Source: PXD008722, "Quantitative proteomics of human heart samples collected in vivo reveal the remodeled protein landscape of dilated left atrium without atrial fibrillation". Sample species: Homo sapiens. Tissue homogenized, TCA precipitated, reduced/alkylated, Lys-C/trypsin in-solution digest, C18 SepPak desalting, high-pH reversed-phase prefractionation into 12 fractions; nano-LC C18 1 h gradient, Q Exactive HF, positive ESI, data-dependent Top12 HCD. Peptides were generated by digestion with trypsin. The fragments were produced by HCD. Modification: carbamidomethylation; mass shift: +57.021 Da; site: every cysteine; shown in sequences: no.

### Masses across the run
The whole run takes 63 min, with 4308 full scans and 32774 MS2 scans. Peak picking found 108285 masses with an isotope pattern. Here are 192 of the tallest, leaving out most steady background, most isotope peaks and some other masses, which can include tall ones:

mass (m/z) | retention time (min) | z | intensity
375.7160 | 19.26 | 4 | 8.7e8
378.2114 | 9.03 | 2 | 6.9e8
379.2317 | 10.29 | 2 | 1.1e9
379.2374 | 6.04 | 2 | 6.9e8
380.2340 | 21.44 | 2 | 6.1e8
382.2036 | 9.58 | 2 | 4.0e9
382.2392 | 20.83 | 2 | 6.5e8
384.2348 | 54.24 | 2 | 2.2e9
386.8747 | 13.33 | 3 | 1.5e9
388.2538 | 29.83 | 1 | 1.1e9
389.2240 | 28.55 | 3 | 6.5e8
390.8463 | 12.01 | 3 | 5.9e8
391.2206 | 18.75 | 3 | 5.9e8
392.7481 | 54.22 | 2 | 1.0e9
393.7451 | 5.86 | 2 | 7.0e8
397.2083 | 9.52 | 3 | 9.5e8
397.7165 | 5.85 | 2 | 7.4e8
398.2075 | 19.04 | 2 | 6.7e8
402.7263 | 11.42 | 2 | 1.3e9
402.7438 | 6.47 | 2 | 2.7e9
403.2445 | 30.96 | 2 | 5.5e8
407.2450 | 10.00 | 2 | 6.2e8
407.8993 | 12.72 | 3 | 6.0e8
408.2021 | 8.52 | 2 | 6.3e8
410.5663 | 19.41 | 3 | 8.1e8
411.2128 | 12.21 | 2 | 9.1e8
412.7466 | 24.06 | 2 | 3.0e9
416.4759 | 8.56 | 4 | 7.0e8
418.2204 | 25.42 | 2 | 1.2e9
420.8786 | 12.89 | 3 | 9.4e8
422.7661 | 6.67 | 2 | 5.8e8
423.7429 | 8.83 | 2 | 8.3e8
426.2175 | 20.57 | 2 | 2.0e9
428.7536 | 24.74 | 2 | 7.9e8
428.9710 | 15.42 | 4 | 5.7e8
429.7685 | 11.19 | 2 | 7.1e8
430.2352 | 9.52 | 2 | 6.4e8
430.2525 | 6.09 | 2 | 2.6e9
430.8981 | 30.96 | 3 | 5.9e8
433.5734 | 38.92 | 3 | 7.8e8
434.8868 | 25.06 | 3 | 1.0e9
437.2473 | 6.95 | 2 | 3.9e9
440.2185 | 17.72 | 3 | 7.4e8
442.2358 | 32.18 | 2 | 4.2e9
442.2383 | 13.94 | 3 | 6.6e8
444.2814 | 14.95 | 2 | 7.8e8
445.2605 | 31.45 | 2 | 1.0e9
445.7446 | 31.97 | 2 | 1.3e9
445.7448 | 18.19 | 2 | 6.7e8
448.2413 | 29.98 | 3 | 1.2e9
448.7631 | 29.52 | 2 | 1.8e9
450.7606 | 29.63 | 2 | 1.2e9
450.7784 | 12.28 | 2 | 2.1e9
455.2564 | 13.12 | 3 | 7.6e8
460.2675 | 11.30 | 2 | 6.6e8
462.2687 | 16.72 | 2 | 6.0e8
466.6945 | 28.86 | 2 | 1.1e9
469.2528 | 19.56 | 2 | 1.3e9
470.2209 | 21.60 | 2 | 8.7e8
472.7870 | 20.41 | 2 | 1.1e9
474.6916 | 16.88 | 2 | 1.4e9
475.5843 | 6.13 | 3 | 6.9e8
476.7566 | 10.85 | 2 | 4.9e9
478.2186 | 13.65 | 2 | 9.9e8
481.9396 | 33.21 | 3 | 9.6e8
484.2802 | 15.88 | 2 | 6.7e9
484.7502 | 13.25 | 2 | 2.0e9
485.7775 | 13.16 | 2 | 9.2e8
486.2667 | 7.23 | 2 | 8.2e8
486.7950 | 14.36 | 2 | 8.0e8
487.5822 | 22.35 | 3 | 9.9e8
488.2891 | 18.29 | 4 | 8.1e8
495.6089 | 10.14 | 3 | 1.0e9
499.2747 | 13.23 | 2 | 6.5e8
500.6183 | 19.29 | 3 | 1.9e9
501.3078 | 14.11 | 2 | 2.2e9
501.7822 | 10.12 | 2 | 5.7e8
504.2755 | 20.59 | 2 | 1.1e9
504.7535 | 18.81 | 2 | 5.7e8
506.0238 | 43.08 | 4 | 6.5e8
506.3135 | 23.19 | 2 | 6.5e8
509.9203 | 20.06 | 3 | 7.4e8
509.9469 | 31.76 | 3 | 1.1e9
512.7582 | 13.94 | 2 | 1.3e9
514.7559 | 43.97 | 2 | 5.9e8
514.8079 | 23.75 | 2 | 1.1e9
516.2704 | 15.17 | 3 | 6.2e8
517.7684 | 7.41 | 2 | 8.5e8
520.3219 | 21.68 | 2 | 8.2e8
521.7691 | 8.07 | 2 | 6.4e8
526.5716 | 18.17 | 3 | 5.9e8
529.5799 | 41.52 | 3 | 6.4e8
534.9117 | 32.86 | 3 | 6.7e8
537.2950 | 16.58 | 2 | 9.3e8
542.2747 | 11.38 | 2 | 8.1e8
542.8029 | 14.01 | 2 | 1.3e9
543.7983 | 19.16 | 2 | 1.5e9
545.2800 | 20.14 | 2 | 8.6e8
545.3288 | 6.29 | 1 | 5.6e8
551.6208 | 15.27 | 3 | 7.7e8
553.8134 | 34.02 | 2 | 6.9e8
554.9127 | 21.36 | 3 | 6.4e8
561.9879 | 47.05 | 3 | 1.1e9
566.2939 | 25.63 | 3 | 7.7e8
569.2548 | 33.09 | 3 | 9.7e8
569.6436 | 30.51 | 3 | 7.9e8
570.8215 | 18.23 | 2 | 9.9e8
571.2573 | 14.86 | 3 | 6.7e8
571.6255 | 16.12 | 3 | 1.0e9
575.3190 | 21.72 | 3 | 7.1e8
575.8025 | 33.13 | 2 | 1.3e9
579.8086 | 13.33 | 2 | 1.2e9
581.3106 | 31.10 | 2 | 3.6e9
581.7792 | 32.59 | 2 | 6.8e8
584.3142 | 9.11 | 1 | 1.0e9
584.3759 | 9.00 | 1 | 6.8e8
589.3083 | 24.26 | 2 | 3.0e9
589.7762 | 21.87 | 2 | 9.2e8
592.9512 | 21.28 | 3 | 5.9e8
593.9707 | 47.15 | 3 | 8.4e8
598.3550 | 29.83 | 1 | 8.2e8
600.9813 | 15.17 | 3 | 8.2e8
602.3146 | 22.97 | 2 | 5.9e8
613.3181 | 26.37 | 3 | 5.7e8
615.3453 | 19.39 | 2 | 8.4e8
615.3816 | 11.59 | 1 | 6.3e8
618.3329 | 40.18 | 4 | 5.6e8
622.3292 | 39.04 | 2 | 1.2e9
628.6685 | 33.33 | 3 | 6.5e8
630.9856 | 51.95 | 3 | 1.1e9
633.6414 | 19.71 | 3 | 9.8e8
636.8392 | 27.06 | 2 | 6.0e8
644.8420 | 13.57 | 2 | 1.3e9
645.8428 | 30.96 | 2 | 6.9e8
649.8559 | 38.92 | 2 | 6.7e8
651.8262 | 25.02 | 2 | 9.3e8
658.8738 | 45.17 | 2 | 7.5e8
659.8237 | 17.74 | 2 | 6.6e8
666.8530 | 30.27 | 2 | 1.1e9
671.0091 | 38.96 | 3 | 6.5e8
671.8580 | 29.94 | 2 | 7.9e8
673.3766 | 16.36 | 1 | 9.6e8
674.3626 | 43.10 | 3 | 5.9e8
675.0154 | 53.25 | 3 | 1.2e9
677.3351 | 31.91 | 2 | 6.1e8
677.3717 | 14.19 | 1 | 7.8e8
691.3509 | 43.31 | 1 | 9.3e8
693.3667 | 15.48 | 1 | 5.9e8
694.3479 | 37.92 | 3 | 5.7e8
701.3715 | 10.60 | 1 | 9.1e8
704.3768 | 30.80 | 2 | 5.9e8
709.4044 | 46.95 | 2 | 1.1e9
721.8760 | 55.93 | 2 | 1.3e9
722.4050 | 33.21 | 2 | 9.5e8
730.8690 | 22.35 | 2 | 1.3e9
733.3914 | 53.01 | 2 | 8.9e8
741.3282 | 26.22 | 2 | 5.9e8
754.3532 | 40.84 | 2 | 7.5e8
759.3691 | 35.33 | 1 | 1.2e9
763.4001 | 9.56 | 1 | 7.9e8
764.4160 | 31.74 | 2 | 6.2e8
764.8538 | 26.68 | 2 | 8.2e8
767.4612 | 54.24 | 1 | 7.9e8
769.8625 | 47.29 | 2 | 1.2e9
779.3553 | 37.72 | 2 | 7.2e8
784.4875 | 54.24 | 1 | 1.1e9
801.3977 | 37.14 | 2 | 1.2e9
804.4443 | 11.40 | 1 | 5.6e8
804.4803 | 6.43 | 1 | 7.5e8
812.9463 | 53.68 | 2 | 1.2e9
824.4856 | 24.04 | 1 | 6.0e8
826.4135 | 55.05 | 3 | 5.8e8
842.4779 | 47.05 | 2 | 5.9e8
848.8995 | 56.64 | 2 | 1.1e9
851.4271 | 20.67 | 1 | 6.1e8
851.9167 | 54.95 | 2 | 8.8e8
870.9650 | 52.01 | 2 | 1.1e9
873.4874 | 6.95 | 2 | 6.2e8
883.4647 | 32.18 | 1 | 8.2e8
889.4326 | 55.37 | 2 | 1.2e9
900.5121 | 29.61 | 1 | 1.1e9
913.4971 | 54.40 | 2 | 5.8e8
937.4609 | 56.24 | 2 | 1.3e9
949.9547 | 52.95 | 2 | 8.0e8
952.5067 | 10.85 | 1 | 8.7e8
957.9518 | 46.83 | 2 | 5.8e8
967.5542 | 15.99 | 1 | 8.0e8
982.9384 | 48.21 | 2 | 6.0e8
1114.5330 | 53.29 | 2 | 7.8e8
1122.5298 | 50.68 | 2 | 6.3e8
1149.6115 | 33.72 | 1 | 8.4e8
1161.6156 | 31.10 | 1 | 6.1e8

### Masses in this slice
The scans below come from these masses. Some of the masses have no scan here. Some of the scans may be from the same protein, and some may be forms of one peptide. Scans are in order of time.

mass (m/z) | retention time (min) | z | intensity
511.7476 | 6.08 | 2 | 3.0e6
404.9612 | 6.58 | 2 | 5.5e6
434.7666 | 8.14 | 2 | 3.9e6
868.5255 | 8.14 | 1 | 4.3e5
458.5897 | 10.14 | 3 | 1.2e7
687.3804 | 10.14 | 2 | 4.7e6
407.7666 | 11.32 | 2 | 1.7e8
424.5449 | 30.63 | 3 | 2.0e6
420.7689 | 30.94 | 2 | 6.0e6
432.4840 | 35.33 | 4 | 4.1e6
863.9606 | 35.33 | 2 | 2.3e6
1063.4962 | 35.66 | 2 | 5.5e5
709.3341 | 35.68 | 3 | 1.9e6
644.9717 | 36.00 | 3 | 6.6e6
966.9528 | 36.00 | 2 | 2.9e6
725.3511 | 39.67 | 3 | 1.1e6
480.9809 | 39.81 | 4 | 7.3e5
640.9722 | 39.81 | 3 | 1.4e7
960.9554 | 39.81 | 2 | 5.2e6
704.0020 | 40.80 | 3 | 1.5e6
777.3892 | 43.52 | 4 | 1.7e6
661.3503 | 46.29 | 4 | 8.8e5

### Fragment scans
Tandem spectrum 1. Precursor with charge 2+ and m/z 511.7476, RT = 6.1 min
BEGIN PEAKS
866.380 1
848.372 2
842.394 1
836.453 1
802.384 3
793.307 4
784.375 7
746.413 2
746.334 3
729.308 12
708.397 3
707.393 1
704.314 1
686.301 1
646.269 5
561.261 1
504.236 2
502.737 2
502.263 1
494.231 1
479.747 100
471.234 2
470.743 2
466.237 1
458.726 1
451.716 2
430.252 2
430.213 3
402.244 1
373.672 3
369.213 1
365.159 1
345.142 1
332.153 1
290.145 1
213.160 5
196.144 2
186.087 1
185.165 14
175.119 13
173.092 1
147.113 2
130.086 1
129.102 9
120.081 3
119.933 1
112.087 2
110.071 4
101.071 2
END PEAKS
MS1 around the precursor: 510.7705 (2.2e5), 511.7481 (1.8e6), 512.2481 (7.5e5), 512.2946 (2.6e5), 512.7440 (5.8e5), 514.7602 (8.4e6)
Top hit: VIM[+15.9949]GCRDR, probability 0.98
Annotated peaks: 112.087: R-NH3 immonium | 175.119: y1+ | 185.165: a2+ | 213.160: b2+ | 290.145: y2+ | 332.153: y5++ | 479.747: precursor-CH4SO++ | 502.737: precursor-H2O++ | 646.269: y5-NH3+ | 746.334: y6-CH4SO+ | 784.375: b7-CH4SO+ | 793.307: y6-NH3+ | 848.372: b7+

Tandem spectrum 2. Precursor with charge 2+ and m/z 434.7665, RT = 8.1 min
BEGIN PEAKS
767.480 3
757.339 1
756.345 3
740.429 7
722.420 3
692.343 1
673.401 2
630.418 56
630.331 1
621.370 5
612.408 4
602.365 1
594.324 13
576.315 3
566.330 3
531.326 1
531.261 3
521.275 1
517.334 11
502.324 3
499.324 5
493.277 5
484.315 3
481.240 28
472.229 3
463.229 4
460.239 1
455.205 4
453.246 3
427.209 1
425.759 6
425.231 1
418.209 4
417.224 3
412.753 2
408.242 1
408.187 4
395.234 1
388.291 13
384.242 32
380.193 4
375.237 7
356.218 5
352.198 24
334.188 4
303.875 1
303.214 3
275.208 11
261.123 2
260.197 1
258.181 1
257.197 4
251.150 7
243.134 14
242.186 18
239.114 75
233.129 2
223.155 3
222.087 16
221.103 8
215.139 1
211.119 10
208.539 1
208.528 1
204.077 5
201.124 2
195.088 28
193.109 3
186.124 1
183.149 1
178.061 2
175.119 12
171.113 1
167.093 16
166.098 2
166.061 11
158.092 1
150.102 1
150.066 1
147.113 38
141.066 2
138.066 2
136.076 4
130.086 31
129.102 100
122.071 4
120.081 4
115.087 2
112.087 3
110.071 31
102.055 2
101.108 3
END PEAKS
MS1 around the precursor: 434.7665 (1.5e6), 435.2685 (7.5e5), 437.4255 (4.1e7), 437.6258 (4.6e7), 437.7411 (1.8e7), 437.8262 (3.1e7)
Top hit: THLELKK, probability 0.99
Annotated peaks: 101.108: K immonium | 102.055: E immonium | 110.071: H immonium | 129.102: y1-H2O+ | 130.086: y1-NH3+ | 147.113: y1+ | 211.119: a2+ | 215.139: internal LE-CO | 221.103: b2-H2O+ | 223.155: internal HL-CO | 239.114: b2+ | 242.186: internal LK | 243.134: internal LE | 251.150: internal HL | 257.197: y2-H2O+ | 258.181: y2-NH3+ | 275.208: y2+ | 334.188: b3-H2O+ | 352.198: b3+ | 356.218: internal LEL | 375.237: y6-H2O++ | 380.193: internal HLE | 384.242: y6++ | 388.291: y3+ | 425.759: precursor-H2O++ | 453.246: a4+ | 463.229: b4-H2O+ | 481.240: b4+ | 484.315: internal LELK | 493.277: internal HLEL | 499.324: y4-H2O+ | 517.334: y4+ | 566.330: a5+ | 576.315: b5-H2O+ | 594.324: b5+ | 612.408: y5-H2O+ | 630.418: y5+ | 722.420: b6+ | 767.480: y6+

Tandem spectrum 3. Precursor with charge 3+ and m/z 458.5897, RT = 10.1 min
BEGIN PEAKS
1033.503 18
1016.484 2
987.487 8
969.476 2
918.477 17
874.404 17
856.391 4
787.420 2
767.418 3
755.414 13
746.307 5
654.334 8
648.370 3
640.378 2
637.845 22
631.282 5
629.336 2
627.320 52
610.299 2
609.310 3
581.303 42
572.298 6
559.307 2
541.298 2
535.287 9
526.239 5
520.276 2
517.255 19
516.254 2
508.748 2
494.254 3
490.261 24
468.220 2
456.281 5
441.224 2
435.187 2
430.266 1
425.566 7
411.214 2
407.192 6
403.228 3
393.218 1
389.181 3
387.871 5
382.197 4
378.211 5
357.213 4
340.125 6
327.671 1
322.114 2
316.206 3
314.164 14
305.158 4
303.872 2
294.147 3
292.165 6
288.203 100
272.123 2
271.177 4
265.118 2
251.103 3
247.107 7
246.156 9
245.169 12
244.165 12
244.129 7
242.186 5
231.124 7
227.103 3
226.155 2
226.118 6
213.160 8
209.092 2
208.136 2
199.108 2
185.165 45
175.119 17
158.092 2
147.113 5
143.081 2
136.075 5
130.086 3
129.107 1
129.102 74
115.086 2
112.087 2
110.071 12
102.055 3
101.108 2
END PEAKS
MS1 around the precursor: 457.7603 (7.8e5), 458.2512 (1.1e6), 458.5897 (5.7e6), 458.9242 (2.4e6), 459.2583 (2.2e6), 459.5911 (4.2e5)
Top hit: VLKDYKHSDLR, probability 0.99
Annotated peaks: 101.108: K immonium | 110.071: H immonium | 112.087: R-NH3 immonium | 136.075: Y immonium | 158.092: y1-NH3+ | 175.119: y1+ | 185.165: a2+ | 213.160: b2+ | 242.186: internal LK | 244.129: internal KD | 271.177: y2-NH3+ | 288.203: y2+ | 292.165: internal YK | 305.158: y5-H2O++ | 314.164: y5++ | 322.114: internal HSD-H2O | 340.125: internal HSD | 357.213: internal LKD | 378.211: y6++ | 387.871: y9+++ | 403.228: y3+ | 407.192: internal KDY | 425.566: y10+++ | 456.281: b4+ | 468.220: internal KHSD | 490.261: y4+ | 508.748: y8-NH3++ | 516.254: internal YKHS | 517.255: y8++ | 520.276: internal LKDY | 535.287: internal KDYK | 572.298: y9-H2O++ | 581.303: y9++ | 609.310: y5-H2O+ | 610.299: y5-NH3+ | 627.320: y5+ | 629.336: y10-NH3++ | 637.845: y10++ | 755.414: y6+ | 918.477: y7+ | 1016.484: y8-NH3+ | 1033.503: y8+

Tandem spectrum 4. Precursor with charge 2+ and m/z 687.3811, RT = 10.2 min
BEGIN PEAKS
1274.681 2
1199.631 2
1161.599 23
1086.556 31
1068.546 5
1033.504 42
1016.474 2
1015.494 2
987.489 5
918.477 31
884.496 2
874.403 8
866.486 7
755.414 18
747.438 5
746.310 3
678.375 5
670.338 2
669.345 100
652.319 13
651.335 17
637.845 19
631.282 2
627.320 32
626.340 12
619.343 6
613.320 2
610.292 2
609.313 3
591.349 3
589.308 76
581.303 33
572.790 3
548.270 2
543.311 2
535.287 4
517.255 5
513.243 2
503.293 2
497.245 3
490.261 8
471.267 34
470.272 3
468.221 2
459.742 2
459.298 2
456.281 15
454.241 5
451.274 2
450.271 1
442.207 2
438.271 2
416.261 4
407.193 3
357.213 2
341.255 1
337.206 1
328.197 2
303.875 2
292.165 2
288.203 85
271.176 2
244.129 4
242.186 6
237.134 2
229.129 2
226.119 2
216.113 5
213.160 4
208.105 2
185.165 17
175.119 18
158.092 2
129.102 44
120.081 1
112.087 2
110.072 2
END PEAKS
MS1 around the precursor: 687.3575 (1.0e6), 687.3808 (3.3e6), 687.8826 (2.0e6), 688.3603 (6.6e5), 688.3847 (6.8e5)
The same neutral mass as scan 3, in a different charge state and at about the same time. The peaks in common include that scan's y4+, y5+, y6+, y7+, y8+, y8++, y9++ and y10++.
Top hit: VLKDYKHSDLR, probability 0.99
Annotated peaks: 110.072: H immonium | 112.087: R-NH3 immonium | 158.092: y1-NH3+ | 175.119: y1+ | 185.165: a2+ | 213.160: b2+ | 242.186: internal LK | 244.129: internal KD | 271.176: y2-NH3+ | 288.203: y2+ | 292.165: internal YK | 341.255: b3+ | 357.213: internal LKD | 407.193: internal KDY | 438.271: b4-H2O+ | 456.281: b4+ | 459.742: y7++ | 468.221: internal KHSD | 490.261: y4+ | 517.255: y8++ | 535.287: internal KDYK | 572.790: y9-NH3++ | 581.303: y9++ | 591.349: a5+ | 609.313: y5-H2O+ | 610.292: y5-NH3+ | 619.343: b5+ | 627.320: y5+ | 637.845: y10++ | 678.375: precursor-H2O++ | 747.438: b6+ | 755.414: y6+ | 866.486: b7-H2O+ | 884.496: b7+ | 918.477: y7+ | 1015.494: y8-H2O+ | 1016.474: y8-NH3+ | 1033.504: y8+ | 1068.546: b9-H2O+ | 1086.556: b9+ | 1161.599: y9+ | 1199.631: b10+ | 1274.681: y10+

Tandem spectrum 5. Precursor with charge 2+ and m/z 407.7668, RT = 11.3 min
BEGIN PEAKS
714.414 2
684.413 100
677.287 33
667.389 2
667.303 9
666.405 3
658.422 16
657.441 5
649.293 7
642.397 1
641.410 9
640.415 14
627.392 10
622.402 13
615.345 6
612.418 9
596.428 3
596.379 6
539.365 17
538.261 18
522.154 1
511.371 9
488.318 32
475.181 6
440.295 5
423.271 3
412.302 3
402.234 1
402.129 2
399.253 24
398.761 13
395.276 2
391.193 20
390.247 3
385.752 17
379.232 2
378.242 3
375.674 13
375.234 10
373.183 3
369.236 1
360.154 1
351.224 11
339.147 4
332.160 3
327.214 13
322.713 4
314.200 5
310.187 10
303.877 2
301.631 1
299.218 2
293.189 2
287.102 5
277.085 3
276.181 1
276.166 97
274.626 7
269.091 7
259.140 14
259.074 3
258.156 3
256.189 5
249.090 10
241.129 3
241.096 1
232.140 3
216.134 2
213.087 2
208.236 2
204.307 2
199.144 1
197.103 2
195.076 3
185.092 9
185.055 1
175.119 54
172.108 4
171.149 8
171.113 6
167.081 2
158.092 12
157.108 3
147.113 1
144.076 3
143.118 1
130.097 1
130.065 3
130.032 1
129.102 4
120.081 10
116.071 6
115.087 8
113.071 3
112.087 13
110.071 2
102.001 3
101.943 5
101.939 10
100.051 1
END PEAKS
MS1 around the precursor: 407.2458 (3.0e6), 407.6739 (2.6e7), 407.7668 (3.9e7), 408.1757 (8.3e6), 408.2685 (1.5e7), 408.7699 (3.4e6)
Top hit: IGRLVTR, probability 0.70; alternatively LGRLVTR, probability 0.30
The I/L forms fit the peaks equally well.
Annotated peaks, taking the likeliest candidate: 112.087: R-NH3 immonium | 143.118: a2+ | 157.108: y1-H2O+ | 158.092: y1-NH3+ | 171.113: b2+ | 175.119: y1+ | 258.156: y2-H2O+ | 259.140: y2-NH3+ | 276.166: y2+ | 299.218: a3+ | 310.187: b3-NH3+ | 314.200: y5-NH3++ | 322.713: y5++ | 327.214: b3+ | 351.224: y6++ | 375.234: y3+ | 398.761: precursor-H2O++ | 399.253: precursor-NH3++ | 412.302: a4+ | 423.271: b4-NH3+ | 440.295: b4+ | 488.318: y4+ | 511.371: a5+ | 539.365: b5+ | 612.418: a6+ | 622.402: b6-H2O+ | 627.392: y5-NH3+ | 640.415: b6+ | 684.413: y6-NH3+

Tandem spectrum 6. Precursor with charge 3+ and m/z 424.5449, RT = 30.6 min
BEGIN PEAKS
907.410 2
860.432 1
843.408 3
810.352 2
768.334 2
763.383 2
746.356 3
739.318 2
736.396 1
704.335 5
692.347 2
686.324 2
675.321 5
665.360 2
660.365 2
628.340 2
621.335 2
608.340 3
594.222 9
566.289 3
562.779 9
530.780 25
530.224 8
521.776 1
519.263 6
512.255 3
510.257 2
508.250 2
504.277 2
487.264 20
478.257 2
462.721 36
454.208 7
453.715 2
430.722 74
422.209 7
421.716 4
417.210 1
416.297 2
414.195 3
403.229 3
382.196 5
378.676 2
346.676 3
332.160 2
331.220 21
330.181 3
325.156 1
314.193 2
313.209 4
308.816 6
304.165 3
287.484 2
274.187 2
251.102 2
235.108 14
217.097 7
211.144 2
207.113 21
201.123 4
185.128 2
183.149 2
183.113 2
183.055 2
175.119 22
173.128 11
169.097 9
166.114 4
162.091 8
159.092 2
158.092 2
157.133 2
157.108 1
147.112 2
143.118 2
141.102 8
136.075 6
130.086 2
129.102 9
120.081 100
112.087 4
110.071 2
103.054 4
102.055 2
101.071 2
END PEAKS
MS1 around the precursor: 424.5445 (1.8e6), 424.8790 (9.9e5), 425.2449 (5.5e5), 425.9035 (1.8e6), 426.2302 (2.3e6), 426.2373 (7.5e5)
Top hit: FSLPAYM[+15.9949]DRR, probability 0.99
Annotated peaks: 112.087: R-NH3 immonium | 120.081: F immonium | 136.075: Y immonium | 141.102: internal PA-CO | 157.108: y1-H2O+ | 158.092: y1-NH3+ | 166.114: y2++ | 169.097: internal PA | 173.128: internal SL-CO | 175.119: y1+ | 183.113: internal SL-H2O | 183.149: internal LP-CO | 201.123: internal SL | 207.113: a2+ | 211.144: internal LP | 217.097: b2-H2O+ | 235.108: b2+ | 308.816: y7+++ | 313.209: y2-H2O+ | 314.193: y2-NH3+ | 330.181: b3-H2O+ | 331.220: y2+ | 332.160: internal PAY | 346.676: y5-CH4SO++ | 378.676: y5++ | 382.196: y6-CH4SO++ | 414.195: y6++ | 430.722: y7-CH4SO++ | 453.715: y7-H2O++ | 454.208: y7-NH3++ | 462.721: y7++ | 487.264: y8-CH4SO++ | 510.257: y8-H2O++ | 519.263: y8++ | 530.780: y9-CH4SO++ | 562.779: y9++ | 594.222: internal PAYM[+15.9949]D | 692.347: y5-CH4SO+ | 739.318: y5-NH3+ | 763.383: y6-CH4SO+ | 810.352: y6-NH3+ | 860.432: y7-CH4SO+ | 907.410: y7-NH3+

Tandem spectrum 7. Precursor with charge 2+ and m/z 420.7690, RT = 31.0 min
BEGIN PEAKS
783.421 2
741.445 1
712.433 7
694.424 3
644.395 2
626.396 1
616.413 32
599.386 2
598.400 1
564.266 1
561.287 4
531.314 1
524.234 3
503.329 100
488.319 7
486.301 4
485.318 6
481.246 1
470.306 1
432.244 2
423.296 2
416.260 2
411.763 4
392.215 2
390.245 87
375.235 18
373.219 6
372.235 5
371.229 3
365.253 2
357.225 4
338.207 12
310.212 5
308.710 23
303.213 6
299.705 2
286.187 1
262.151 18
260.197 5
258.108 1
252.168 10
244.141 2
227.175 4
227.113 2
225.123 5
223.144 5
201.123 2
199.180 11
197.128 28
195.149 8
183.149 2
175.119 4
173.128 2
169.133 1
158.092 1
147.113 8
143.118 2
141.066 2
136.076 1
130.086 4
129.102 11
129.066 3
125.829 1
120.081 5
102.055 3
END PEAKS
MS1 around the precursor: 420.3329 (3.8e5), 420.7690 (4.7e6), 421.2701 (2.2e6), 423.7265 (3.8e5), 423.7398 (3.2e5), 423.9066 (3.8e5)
Top hit: [-17.0265]-QLLLSRK, probability 0.95
Annotated peaks: 129.102: y1-H2O+ | 130.086: y1-NH3+ | 147.113: y1+ | 173.128: internal LS-CO | 197.128: a2+ | 199.180: internal LL-CO | 201.123: internal LS | 225.123: b2+ | 227.175: internal LL | 244.141: internal SR | 252.168: y4++ | 286.187: y2-NH3+ | 299.705: y5-H2O++ | 303.213: y2+ | 308.710: y5++ | 310.212: a3+ | 338.207: b3+ | 357.225: internal LSR | 365.253: y6++ | 372.235: y3-H2O+ | 373.219: y3-NH3+ | 390.245: y3+ | 411.763: precursor-H2O++ | 470.306: internal LLSR | 485.318: y4-H2O+ | 486.301: y4-NH3+ | 503.329: y4+ | 598.400: y5-H2O+ | 599.386: y5-NH3+ | 616.413: y5+ | 694.424: b6+

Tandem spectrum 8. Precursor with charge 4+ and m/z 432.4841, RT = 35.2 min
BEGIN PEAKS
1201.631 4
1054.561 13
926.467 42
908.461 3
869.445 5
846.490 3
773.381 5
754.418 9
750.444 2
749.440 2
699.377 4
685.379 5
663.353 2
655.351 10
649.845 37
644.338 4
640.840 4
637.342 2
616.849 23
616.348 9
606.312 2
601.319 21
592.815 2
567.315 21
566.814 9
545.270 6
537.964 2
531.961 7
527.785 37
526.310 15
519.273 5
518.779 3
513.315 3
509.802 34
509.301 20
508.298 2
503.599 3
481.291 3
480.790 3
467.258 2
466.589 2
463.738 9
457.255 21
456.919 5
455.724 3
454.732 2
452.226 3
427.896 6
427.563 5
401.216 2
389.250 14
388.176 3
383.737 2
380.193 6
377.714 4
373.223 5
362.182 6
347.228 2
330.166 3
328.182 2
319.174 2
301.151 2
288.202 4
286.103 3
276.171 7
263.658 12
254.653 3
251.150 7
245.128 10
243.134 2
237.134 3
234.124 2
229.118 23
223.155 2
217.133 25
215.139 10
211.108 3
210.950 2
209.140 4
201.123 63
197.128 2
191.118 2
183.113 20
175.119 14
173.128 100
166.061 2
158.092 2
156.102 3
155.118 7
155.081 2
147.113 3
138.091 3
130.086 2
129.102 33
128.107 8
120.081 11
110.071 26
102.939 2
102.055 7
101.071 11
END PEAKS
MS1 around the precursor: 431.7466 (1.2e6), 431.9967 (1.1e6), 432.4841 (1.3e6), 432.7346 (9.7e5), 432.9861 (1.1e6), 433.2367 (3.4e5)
Top hit: TVEVPFKGDVEHTIR, probability 0.99
Annotated peaks: 102.055: E immonium | 110.071: H immonium | 120.081: F immonium | 158.092: y1-NH3+ | 173.128: a2+ | 175.119: y1+ | 183.113: b2-H2O+ | 197.128: internal VP | 201.123: b2+ | 211.108: internal VE-H2O | 215.139: internal TI | 217.133: internal PF-CO | 229.118: internal VE | 245.128: internal PF | 254.653: y4-H2O++ | 263.658: y4++ | 276.171: internal FK | 288.202: y2+ | 301.151: internal KGD | 319.174: y5-H2O++ | 328.182: y5++ | 330.166: b3+ | 373.223: internal PFK | 377.714: y6++ | 389.250: y3+ | 401.216: y10+++ | 454.732: y8-H2O++ | 463.738: y8++ | 466.589: y12+++ | 508.298: y4-H2O+ | 518.779: y9-H2O++ | 519.273: y9-NH3++ | 526.310: y4+ | 527.785: y9++ | 545.270: internal PFKGD | 637.342: y5-H2O+ | 640.840: y11-H2O++ | 644.338: internal PFKGDV | 649.845: y11++ | 655.351: y5+ | 699.377: y12++ | 754.418: y6+ | 869.445: y7+ | 908.461: y8-H2O+ | 926.467: y8+ | 1054.561: y9+

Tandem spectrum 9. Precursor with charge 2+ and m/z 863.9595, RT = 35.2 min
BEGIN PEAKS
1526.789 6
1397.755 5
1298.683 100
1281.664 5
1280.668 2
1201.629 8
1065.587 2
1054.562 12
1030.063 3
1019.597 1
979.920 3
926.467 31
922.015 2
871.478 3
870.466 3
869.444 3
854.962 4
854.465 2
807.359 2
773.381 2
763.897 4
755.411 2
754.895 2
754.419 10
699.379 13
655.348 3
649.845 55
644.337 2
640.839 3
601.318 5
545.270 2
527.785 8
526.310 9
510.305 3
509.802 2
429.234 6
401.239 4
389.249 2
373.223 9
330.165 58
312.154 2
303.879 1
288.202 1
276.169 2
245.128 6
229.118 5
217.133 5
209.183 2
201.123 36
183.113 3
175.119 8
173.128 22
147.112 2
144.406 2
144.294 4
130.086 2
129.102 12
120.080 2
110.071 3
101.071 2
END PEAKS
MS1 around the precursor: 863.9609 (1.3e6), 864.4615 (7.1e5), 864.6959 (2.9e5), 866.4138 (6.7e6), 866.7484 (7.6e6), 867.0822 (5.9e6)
The same neutral mass as scan 8, at another charge and at about the same time. Recurring here: scan 8's y5+, y6+, y7+, y8+, y9+, y9++, y11++ and y12++.
Top hit: TVEVPFKGDVEHTIR, probability 0.99
Annotated peaks: 110.071: H immonium | 120.080: F immonium | 173.128: a2+ | 175.119: y1+ | 183.113: b2-H2O+ | 201.123: b2+ | 217.133: internal PF-CO | 229.118: internal VE | 245.128: internal PF | 276.169: internal FK | 288.202: y2+ | 312.154: b3-H2O+ | 330.165: b3+ | 373.223: internal PFK | 389.249: y3+ | 401.239: a4+ | 429.234: b4+ | 526.310: y4+ | 527.785: y9++ | 545.270: internal PFKGD | 640.839: y11-H2O++ | 644.337: internal PFKGDV | 649.845: y11++ | 655.348: y5+ | 699.379: y12++ | 754.419: y6+ | 754.895: y13-H2O++ | 763.897: y13++ | 869.444: y7+ | 926.467: y8+ | 1054.562: y9+ | 1280.668: y11-H2O+ | 1281.664: y11-NH3+ | 1298.683: y11+ | 1397.755: y12+ | 1526.789: y13+

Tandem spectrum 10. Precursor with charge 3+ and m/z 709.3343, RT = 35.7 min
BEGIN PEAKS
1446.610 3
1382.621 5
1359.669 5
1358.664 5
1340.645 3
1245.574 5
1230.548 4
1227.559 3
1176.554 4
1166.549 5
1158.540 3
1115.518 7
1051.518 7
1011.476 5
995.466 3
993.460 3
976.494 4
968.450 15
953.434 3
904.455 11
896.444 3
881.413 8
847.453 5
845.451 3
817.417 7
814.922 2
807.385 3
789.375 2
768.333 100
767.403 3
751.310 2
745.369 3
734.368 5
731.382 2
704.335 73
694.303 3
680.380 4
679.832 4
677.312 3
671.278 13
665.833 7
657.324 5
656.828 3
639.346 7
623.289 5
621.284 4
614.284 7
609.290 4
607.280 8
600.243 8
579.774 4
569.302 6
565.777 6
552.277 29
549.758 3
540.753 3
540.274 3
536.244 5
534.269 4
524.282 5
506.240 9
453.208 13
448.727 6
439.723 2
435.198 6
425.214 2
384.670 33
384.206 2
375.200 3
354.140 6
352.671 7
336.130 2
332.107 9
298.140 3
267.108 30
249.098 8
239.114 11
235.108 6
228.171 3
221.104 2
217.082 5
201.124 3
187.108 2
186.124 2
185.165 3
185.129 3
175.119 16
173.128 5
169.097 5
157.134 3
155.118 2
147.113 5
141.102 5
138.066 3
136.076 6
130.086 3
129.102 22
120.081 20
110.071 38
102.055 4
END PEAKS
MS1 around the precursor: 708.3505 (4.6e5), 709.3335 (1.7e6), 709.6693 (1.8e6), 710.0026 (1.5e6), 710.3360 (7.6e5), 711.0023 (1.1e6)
Top hit: HESVVKSEDFSLPAYM[+15.9949]DR, probability 0.99
Annotated peaks: 102.055: E immonium | 110.071: H immonium | 120.081: F immonium | 136.076: Y immonium | 141.102: internal PA-CO | 169.097: internal PA | 173.128: internal SL-CO | 175.119: y1+ | 187.108: internal SV | 201.124: internal SL | 217.082: internal ES | 228.171: internal VK | 235.108: internal FS | 239.114: a2+ | 249.098: b2-H2O+ | 267.108: b2+ | 332.107: internal SED | 336.130: b3-H2O+ | 352.671: y6-CH4SO++ | 354.140: b3+ | 375.200: b7-H2O++ | 384.206: b7++ | 384.670: y6++ | 425.214: a4+ | 435.198: b4-H2O+ | 439.723: b8-H2O++ | 448.727: b8++ | 453.208: b4+ | 506.240: b9++ | 524.282: a5+ | 534.269: b5-H2O+ | 536.244: y4-CH4SO+ | 552.277: b5+ | 579.774: b10++ | 600.243: y4+ | 607.280: y5-CH4SO+ | 614.284: b11-H2O++ | 623.289: b11++ | 671.278: y5+ | 679.832: b12++ | 704.335: y6-CH4SO+ | 751.310: y6-NH3+ | 767.403: b7+ | 768.333: y6+ | 817.417: y7-CH4SO+ | 881.413: y7+ | 896.444: b8+ | 904.455: y8-CH4SO+ | 968.450: y8+ | 993.460: b9-H2O+ | 1011.476: b9+ | 1051.518: y9-CH4SO+ | 1115.518: y9+ | 1158.540: b10+ | 1166.549: y10-CH4SO+ | 1227.559: b11-H2O+ | 1230.548: y10+ | 1245.574: b11+ | 1340.645: b12-H2O+ | 1358.664: b12+ | 1359.669: b12+ isotope | 1382.621: y12-CH4SO+ | 1446.610: y12+

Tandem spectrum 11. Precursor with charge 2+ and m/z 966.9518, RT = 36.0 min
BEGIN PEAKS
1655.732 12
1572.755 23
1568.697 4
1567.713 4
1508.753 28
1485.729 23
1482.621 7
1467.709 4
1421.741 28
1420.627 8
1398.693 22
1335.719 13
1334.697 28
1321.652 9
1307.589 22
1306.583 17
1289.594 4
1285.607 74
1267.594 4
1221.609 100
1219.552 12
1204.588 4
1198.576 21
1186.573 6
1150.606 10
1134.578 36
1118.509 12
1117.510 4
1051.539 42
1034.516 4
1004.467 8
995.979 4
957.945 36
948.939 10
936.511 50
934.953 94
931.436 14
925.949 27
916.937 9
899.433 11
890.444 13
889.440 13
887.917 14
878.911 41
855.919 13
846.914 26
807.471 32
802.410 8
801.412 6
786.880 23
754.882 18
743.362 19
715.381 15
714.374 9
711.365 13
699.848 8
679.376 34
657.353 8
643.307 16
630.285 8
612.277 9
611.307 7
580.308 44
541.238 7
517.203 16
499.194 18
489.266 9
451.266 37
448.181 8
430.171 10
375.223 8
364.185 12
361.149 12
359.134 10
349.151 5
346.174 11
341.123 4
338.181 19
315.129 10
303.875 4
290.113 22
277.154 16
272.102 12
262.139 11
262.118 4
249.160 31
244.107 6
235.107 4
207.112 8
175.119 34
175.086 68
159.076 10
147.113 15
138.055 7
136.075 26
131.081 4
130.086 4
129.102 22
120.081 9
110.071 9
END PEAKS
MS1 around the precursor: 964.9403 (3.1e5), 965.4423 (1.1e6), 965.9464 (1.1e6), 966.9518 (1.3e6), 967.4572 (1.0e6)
Top hit: ASW[+15.9949]SSLSM[+15.9949]DEKVELYR, probability 0.90
Annotated peaks: 131.081: a2+ | 136.075: Y immonium | 159.076: b2+ | 175.119: y1+ | 249.160: internal LY-CO | 262.118: internal SW[+15.9949]-CO | 272.102: internal SW[+15.9949]-H2O | 277.154: internal LY | 290.113: internal SW[+15.9949] | 338.181: y2+ | 361.149: b3+ | 430.171: b4-H2O+ | 448.181: b4+ | 451.266: y3+ | 517.203: b5-H2O+ | 580.308: y4+ | 611.307: y10-CH4SO++ | 630.285: b6-H2O+ | 643.307: y10++ | 679.376: y5+ | 699.848: y11++ | 711.365: y12-CH4SO++ | 743.362: y12++ | 754.882: y13-CH4SO++ | 786.880: y13++ | 807.471: y6+ | 855.919: y14-CH4SO++ | 878.911: y14-H2O++ | 887.917: y14++ | 899.433: y15-CH4SO++ | 931.436: y15++ | 934.953: precursor-CH4SO++ | 936.511: y7+ | 957.945: precursor-H2O++ | 1034.516: y8-NH3+ | 1051.539: y8+ | 1134.578: y9-CH4SO+ | 1198.576: y9+ | 1221.609: y10-CH4SO+ | 1267.594: y10-H2O+ | 1285.607: y10+ | 1289.594: b12-CH4SO+ | 1334.697: y11-CH4SO+ | 1398.693: y11+ | 1467.709: y12-H2O+ | 1485.729: y12+ | 1508.753: y13-CH4SO+ | 1572.755: y13+

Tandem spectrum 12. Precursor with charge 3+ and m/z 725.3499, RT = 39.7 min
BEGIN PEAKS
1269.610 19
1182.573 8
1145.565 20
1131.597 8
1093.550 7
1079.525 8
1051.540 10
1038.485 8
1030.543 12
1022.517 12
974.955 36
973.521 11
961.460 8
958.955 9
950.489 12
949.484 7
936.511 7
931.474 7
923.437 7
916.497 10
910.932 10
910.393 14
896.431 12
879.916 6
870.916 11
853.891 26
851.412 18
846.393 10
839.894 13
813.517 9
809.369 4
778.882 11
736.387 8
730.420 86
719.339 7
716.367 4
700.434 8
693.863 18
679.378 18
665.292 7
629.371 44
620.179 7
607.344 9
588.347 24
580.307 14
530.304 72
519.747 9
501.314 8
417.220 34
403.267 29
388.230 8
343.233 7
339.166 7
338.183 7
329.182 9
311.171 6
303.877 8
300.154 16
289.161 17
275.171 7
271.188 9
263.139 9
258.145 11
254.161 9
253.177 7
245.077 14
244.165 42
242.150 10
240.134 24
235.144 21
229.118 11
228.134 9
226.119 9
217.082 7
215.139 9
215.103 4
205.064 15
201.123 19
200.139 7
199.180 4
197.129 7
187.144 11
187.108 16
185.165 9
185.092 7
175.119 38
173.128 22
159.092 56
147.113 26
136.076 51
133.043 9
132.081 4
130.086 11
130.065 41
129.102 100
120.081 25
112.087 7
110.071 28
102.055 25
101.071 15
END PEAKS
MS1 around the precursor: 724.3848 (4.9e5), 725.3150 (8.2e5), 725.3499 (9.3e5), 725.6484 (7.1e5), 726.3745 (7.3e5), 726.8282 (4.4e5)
Compared with scan 11, the neutral mass is about 241.14 Da heavier. The peaks in common include scan 11's y1+, y2+, y4+, y5+, y7+ and y8+.
Top hit: EKASW[+15.9949]SSLSMDEKVELYR, probability 0.90
Annotated peaks: 102.055: a1+ | 112.087: R-NH3 immonium | 136.076: Y immonium | 159.092: W immonium | 175.119: y1+ | 240.134: b2-H2O+ | 258.145: b2+ | 311.171: b3-H2O+ | 329.182: b3+ | 338.183: y2+ | 580.307: y4+ | 679.378: y5+ | 778.882: y13++ | 870.916: y14-H2O++ | 879.916: y14++ | 923.437: y15++ | 936.511: y7+ | 958.955: y16++ | 1051.540: y8+ | 1182.573: y9+ | 1269.610: y10+

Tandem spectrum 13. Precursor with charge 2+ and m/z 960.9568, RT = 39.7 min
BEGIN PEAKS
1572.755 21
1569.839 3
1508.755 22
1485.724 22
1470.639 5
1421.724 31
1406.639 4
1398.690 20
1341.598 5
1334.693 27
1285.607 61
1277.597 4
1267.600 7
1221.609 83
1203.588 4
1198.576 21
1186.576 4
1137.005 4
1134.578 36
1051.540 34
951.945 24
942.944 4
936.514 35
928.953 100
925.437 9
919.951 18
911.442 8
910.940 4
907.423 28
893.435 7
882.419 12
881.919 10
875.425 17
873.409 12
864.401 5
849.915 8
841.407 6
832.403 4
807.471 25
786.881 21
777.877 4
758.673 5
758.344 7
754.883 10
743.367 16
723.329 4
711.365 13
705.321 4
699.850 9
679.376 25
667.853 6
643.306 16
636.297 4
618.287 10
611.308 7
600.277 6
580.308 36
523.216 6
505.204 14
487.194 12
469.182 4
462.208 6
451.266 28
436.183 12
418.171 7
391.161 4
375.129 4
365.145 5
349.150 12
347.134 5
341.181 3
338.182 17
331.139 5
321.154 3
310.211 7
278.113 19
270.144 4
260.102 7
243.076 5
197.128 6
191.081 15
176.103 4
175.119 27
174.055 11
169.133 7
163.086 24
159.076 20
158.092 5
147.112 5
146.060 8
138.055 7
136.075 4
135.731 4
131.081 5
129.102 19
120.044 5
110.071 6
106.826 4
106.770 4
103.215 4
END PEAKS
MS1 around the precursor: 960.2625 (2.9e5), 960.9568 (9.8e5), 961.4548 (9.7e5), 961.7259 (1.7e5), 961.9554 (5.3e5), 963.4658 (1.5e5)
Relative to scan 11, the neutral mass is about 11.99 Da lighter. Recurring here: that scan's y10+, y10++, y11+, y11++, y12+, y12++, y13+ and y13++. Shifted by that mass, divided by the ion's charge: scan 11's b3+ to 349.150, b4+ to 436.183, y14++ to 881.919, y15++ to 925.437.
Top hit: ASW[+3.9949]SSLSM[+15.9949]DEKVELYR, probability 0.90
Annotated peaks: 131.081: a2+ | 136.075: Y immonium | 158.092: y1-NH3+ | 159.076: b2+ | 175.119: y1+ | 260.102: internal SW[+3.9949]-H2O | 278.113: internal SW[+3.9949] | 321.154: a3+ | 331.139: b3-H2O+ | 338.182: y2+ | 347.134: internal SW[+3.9949]S-H2O | 349.150: b3+ | 365.145: internal SW[+3.9949]S | 418.171: b4-H2O+ | 436.183: b4+ | 451.266: y3+ | 505.204: b5-H2O+ | 523.216: b5+ | 580.308: y4+ | 611.308: y10-CH4SO++ | 618.287: b6-H2O+ | 636.297: b6+ | 643.306: y10++ | 667.853: y11-CH4SO++ | 679.376: y5+ | 699.850: y11++ | 705.321: b7-H2O+ | 711.365: y12-CH4SO++ | 723.329: b7+ | 743.367: y12++ | 754.883: y13-CH4SO++ | 777.877: y13-H2O++ | 786.881: y13++ | 807.471: y6+ | 849.915: y14-CH4SO++ | 873.409: y14-NH3++ | 881.919: y14++ | 882.419: y14++ isotope | 893.435: y15-CH4SO++ | 925.437: y15++ | 928.953: precursor-CH4SO++ | 936.514: y7+ | 951.945: precursor-H2O++ | 1051.540: y8+ | 1134.578: y9-CH4SO+ | 1198.576: y9+ | 1221.609: y10-CH4SO+ | 1267.600: y10-H2O+ | 1277.597: b12-CH4SO+ | 1285.607: y10+ | 1334.693: y11-CH4SO+ | 1341.598: b12+ | 1398.690: y11+ | 1406.639: b13-CH4SO+ | 1421.724: y12-CH4SO+ | 1470.639: b13+ | 1485.724: y12+ | 1508.755: y13-CH4SO+ | 1572.755: y13+

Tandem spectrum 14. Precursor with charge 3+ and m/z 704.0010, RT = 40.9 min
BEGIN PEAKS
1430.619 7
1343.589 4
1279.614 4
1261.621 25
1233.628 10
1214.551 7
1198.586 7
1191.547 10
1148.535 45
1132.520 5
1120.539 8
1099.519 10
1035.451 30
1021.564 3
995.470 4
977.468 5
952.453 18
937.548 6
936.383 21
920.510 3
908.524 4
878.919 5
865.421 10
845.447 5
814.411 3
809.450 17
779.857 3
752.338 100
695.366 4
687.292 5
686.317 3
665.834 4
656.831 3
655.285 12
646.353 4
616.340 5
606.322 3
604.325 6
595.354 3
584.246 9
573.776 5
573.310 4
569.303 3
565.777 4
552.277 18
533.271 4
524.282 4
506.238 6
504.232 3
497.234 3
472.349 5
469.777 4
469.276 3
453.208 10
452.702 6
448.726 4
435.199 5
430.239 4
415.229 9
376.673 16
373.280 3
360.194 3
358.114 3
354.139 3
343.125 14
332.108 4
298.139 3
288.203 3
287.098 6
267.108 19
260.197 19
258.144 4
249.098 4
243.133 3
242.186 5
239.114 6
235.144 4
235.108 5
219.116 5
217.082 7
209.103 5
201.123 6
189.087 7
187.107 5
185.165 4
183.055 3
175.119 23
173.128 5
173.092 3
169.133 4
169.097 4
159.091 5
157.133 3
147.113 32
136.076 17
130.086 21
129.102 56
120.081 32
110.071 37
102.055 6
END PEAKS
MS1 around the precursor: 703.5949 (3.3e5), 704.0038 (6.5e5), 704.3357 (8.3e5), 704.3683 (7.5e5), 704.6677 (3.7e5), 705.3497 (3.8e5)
Compared with scan 10, the neutral mass is about 16.00 Da lighter. The peaks in common include that scan's b2+, b3+, b4+, b5+, b8++, b9++ and y1+. Moved by the same mass, divided by the ion's charge: scan 10's y4+ to 584.246, y5+ to 655.285, y6+ to 752.338, y6++ to 376.673, y7+ to 865.421.
Top hit: HESVVKSEDFSLPAYMDR, probability 0.99
Annotated peaks: 102.055: E immonium | 110.071: H immonium | 120.081: F immonium | 136.076: Y immonium | 169.097: internal PA | 173.128: internal SL-CO | 175.119: y1+ | 187.107: internal SV | 189.087: internal ES-CO | 201.123: internal SL | 217.082: internal ES | 235.108: internal FS | 239.114: a2+ | 249.098: b2-H2O+ | 267.108: b2+ | 332.108: internal SED | 354.139: b3+ | 376.673: y6++ | 435.199: b4-H2O+ | 448.726: b8++ | 453.208: b4+ | 497.234: b9-H2O++ | 506.238: b9++ | 524.282: a5+ | 552.277: b5+ | 584.246: y4+ | 655.285: y5+ | 752.338: y6+ | 779.857: y13++ | 865.421: y7+ | 952.453: y8+ | 1099.519: y9+ | 1214.551: y10+ | 1343.589: y11+ | 1430.619: y12+

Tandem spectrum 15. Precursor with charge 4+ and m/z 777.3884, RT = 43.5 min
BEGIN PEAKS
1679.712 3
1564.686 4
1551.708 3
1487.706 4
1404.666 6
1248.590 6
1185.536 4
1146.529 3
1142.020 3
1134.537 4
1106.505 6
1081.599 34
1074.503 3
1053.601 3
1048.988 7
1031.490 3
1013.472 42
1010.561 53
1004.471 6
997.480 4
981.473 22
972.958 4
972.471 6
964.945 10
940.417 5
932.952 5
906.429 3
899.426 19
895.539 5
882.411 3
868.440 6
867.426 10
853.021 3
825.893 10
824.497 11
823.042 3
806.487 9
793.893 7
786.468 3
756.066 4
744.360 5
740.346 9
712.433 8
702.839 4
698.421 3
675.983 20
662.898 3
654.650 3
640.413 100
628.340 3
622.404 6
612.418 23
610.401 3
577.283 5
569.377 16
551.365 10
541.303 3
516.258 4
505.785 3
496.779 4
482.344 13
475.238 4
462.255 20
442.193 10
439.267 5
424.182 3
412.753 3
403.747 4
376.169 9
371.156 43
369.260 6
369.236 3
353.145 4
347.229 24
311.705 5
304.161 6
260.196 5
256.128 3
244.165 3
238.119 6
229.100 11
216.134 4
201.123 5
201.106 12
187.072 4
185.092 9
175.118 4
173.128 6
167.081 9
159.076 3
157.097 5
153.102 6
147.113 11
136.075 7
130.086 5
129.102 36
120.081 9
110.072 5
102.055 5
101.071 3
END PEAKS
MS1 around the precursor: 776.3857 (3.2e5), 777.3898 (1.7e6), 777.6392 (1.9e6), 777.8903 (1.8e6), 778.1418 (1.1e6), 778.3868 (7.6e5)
Top hit: RVIISAPSADAPMFVM[+15.9949]GVNHEKYDN[+0.9840]SLK, probability 0.99
Annotated peaks: 102.055: E immonium | 110.072: H immonium | 120.081: b2-NH3++ | 129.102: y1-H2O+ | 130.086: y1-NH3+ | 136.075: Y immonium | 147.113: y1+ | 157.097: internal GV | 159.076: internal SA | 167.081: internal PS-H2O | 173.128: internal IS-CO | 185.092: internal PS | 187.072: internal AD | 201.106: internal PM-CO | 201.123: internal IS | 229.100: internal PM | 238.119: internal SAP-H2O | 256.128: internal SAP | 260.196: y2+ | 311.705: b6-H2O++ | 347.229: y3+ | 369.236: b7++ | 369.260: b3+ | 371.156: internal PSAD | 376.169: internal PMF | 403.747: b8-H2O++ | 412.753: b8++ | 439.267: b9-H2O++ | 442.193: internal PSADA | 462.255: y4+ | 475.238: internal PMFV | 482.344: b4+ | 496.779: b10-H2O++ | 505.785: b10++ | 541.303: b11++ | 551.365: b5-H2O+ | 569.377: b5+ | 577.283: y5+ | 612.418: a6+ | 622.404: b6-H2O+ | 640.413: b6+ | 675.983: y17+++ | 702.839: y12++ | 740.346: y6+ | 793.893: y14-CH4SO++ | 806.487: b8-H2O+ | 823.042: y22+++ | 824.497: b8+ | 825.893: y14++ | 867.426: y15-CH4SO++ | 868.440: y7+ | 895.539: b9+ | 899.426: y15++ | 932.952: y16-CH4SO++ | 964.945: y16++ | 981.473: y17-CH4SO++ | 997.480: y8+ | 1004.471: y17-H2O++ | 1010.561: b10+ | 1013.472: y17++ | 1048.988: y18++ | 1053.601: a11+ | 1074.503: y19-CH4SO++ | 1081.599: b11+ | 1106.505: y19++ | 1134.537: y9+ | 1142.020: y20++ | 1185.536: y21++ | 1248.590: y10+ | 1404.666: y12+ | 1487.706: y13-CH4SO+ | 1551.708: y13+

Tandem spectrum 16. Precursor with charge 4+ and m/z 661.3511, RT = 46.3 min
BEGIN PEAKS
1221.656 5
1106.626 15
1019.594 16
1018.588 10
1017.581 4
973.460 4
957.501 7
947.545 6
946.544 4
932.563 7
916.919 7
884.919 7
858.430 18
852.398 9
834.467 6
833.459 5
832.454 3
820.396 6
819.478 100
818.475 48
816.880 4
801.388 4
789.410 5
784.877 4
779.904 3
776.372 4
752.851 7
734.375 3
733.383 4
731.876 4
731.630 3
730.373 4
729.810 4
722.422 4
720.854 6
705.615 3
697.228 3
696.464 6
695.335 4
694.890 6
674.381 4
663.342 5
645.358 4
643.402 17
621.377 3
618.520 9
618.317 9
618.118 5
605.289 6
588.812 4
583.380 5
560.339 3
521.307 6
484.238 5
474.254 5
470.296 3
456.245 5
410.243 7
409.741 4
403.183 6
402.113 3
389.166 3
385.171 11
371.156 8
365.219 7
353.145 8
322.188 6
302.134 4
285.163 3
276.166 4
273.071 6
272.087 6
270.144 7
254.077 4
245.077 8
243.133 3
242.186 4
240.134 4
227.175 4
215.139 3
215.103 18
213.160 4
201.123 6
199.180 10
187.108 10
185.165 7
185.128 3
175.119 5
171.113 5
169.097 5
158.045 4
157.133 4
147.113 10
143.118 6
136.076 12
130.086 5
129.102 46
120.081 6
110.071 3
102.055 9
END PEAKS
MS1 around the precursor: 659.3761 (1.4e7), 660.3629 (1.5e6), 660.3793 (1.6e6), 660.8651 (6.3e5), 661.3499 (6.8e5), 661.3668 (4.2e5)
Top hit: IIKEVLLEAQDM[+15.9949]AVRDHNVEFR via the M+1 peak, probability 0.90
Annotated peaks: 102.055: E immonium | 110.071: H immonium | 120.081: F immonium | 175.119: y1+ | 199.180: a2+ | 227.175: b2+ | 322.188: y2+ | 560.339: b10-H2O++ | 583.380: b5+ | 663.342: y11-CH4SO++ | 695.335: y11++ | 696.464: b6+ | 720.854: y12-CH4SO++ | 752.851: y12++ | 784.877: y13-CH4SO++ | 816.880: y13++ | 820.396: y14-CH4SO++ | 852.398: y14++ | 884.919: y15-CH4SO++ | 916.919: y15++ | 973.460: y16++

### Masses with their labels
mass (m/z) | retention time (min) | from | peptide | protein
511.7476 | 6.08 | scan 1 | VIM[+15.9949]GCRDR | RDH14
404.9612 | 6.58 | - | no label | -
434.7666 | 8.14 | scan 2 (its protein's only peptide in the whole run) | THLELKK | AIF1 (rests on one peptide)
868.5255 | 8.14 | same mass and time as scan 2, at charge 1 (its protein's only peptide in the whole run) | THLELKK | AIF1 (rests on one peptide)
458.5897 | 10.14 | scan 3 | VLKDYKHSDLR | CAP2
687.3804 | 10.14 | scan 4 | VLKDYKHSDLR | CAP2
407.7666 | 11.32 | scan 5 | IGRLVTR (I or L uncertain) | GAPDH (or a close relative)
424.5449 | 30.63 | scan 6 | FSLPAYM[+15.9949]DRR | COX4I1
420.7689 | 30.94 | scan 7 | [-17.0265]-QLLLSRK | MCCC1 (or a close relative)
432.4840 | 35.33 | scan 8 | TVEVPFKGDVEHTIR | GMPR2
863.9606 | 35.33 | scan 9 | TVEVPFKGDVEHTIR | GMPR2
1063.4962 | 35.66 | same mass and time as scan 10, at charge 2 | HESVVKSEDFSLPAYM[+15.9949]DR | COX4I1
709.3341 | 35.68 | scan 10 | HESVVKSEDFSLPAYM[+15.9949]DR | COX4I1
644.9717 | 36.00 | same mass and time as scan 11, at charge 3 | ASW[+15.9949]SSLSM[+15.9949]DEKVELYR | COX4I1
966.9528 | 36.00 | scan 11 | ASW[+15.9949]SSLSM[+15.9949]DEKVELYR | COX4I1
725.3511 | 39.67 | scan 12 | EKASW[+15.9949]SSLSMDEKVELYR | COX4I1
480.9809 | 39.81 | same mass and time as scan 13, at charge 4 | ASW[+3.9949]SSLSM[+15.9949]DEKVELYR | COX4I1
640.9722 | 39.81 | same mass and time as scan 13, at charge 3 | ASW[+3.9949]SSLSM[+15.9949]DEKVELYR | COX4I1
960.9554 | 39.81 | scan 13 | ASW[+3.9949]SSLSM[+15.9949]DEKVELYR | COX4I1
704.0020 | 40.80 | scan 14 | HESVVKSEDFSLPAYMDR | COX4I1
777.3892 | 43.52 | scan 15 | RVIISAPSADAPMFVM[+15.9949]GVNHEKYDN[+0.9840]SLK | GAPDH
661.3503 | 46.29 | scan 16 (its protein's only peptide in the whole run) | IIKEVLLEAQDM[+15.9949]AVRDHNVEFR via the M+1 peak | MRPL22 (rests on one peptide)

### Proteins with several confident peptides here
- Scans 5 and 15: 2 peptides of Glyceraldehyde-3-phosphate dehydrogenase (GAPDH, P04406). These scans cover residues 14-20 and 118-145 of its 335 residues. 1 of the peptides could also come from a close relative.
- Scans 6, 10, 11, 12, 13 and 14: 4 peptides of Cytochrome c oxidase subunit 4 isoform 1, mitochondrial (COX4I1, P13073). These scans cover residues 24-42 and 66-83 of its 169 residues.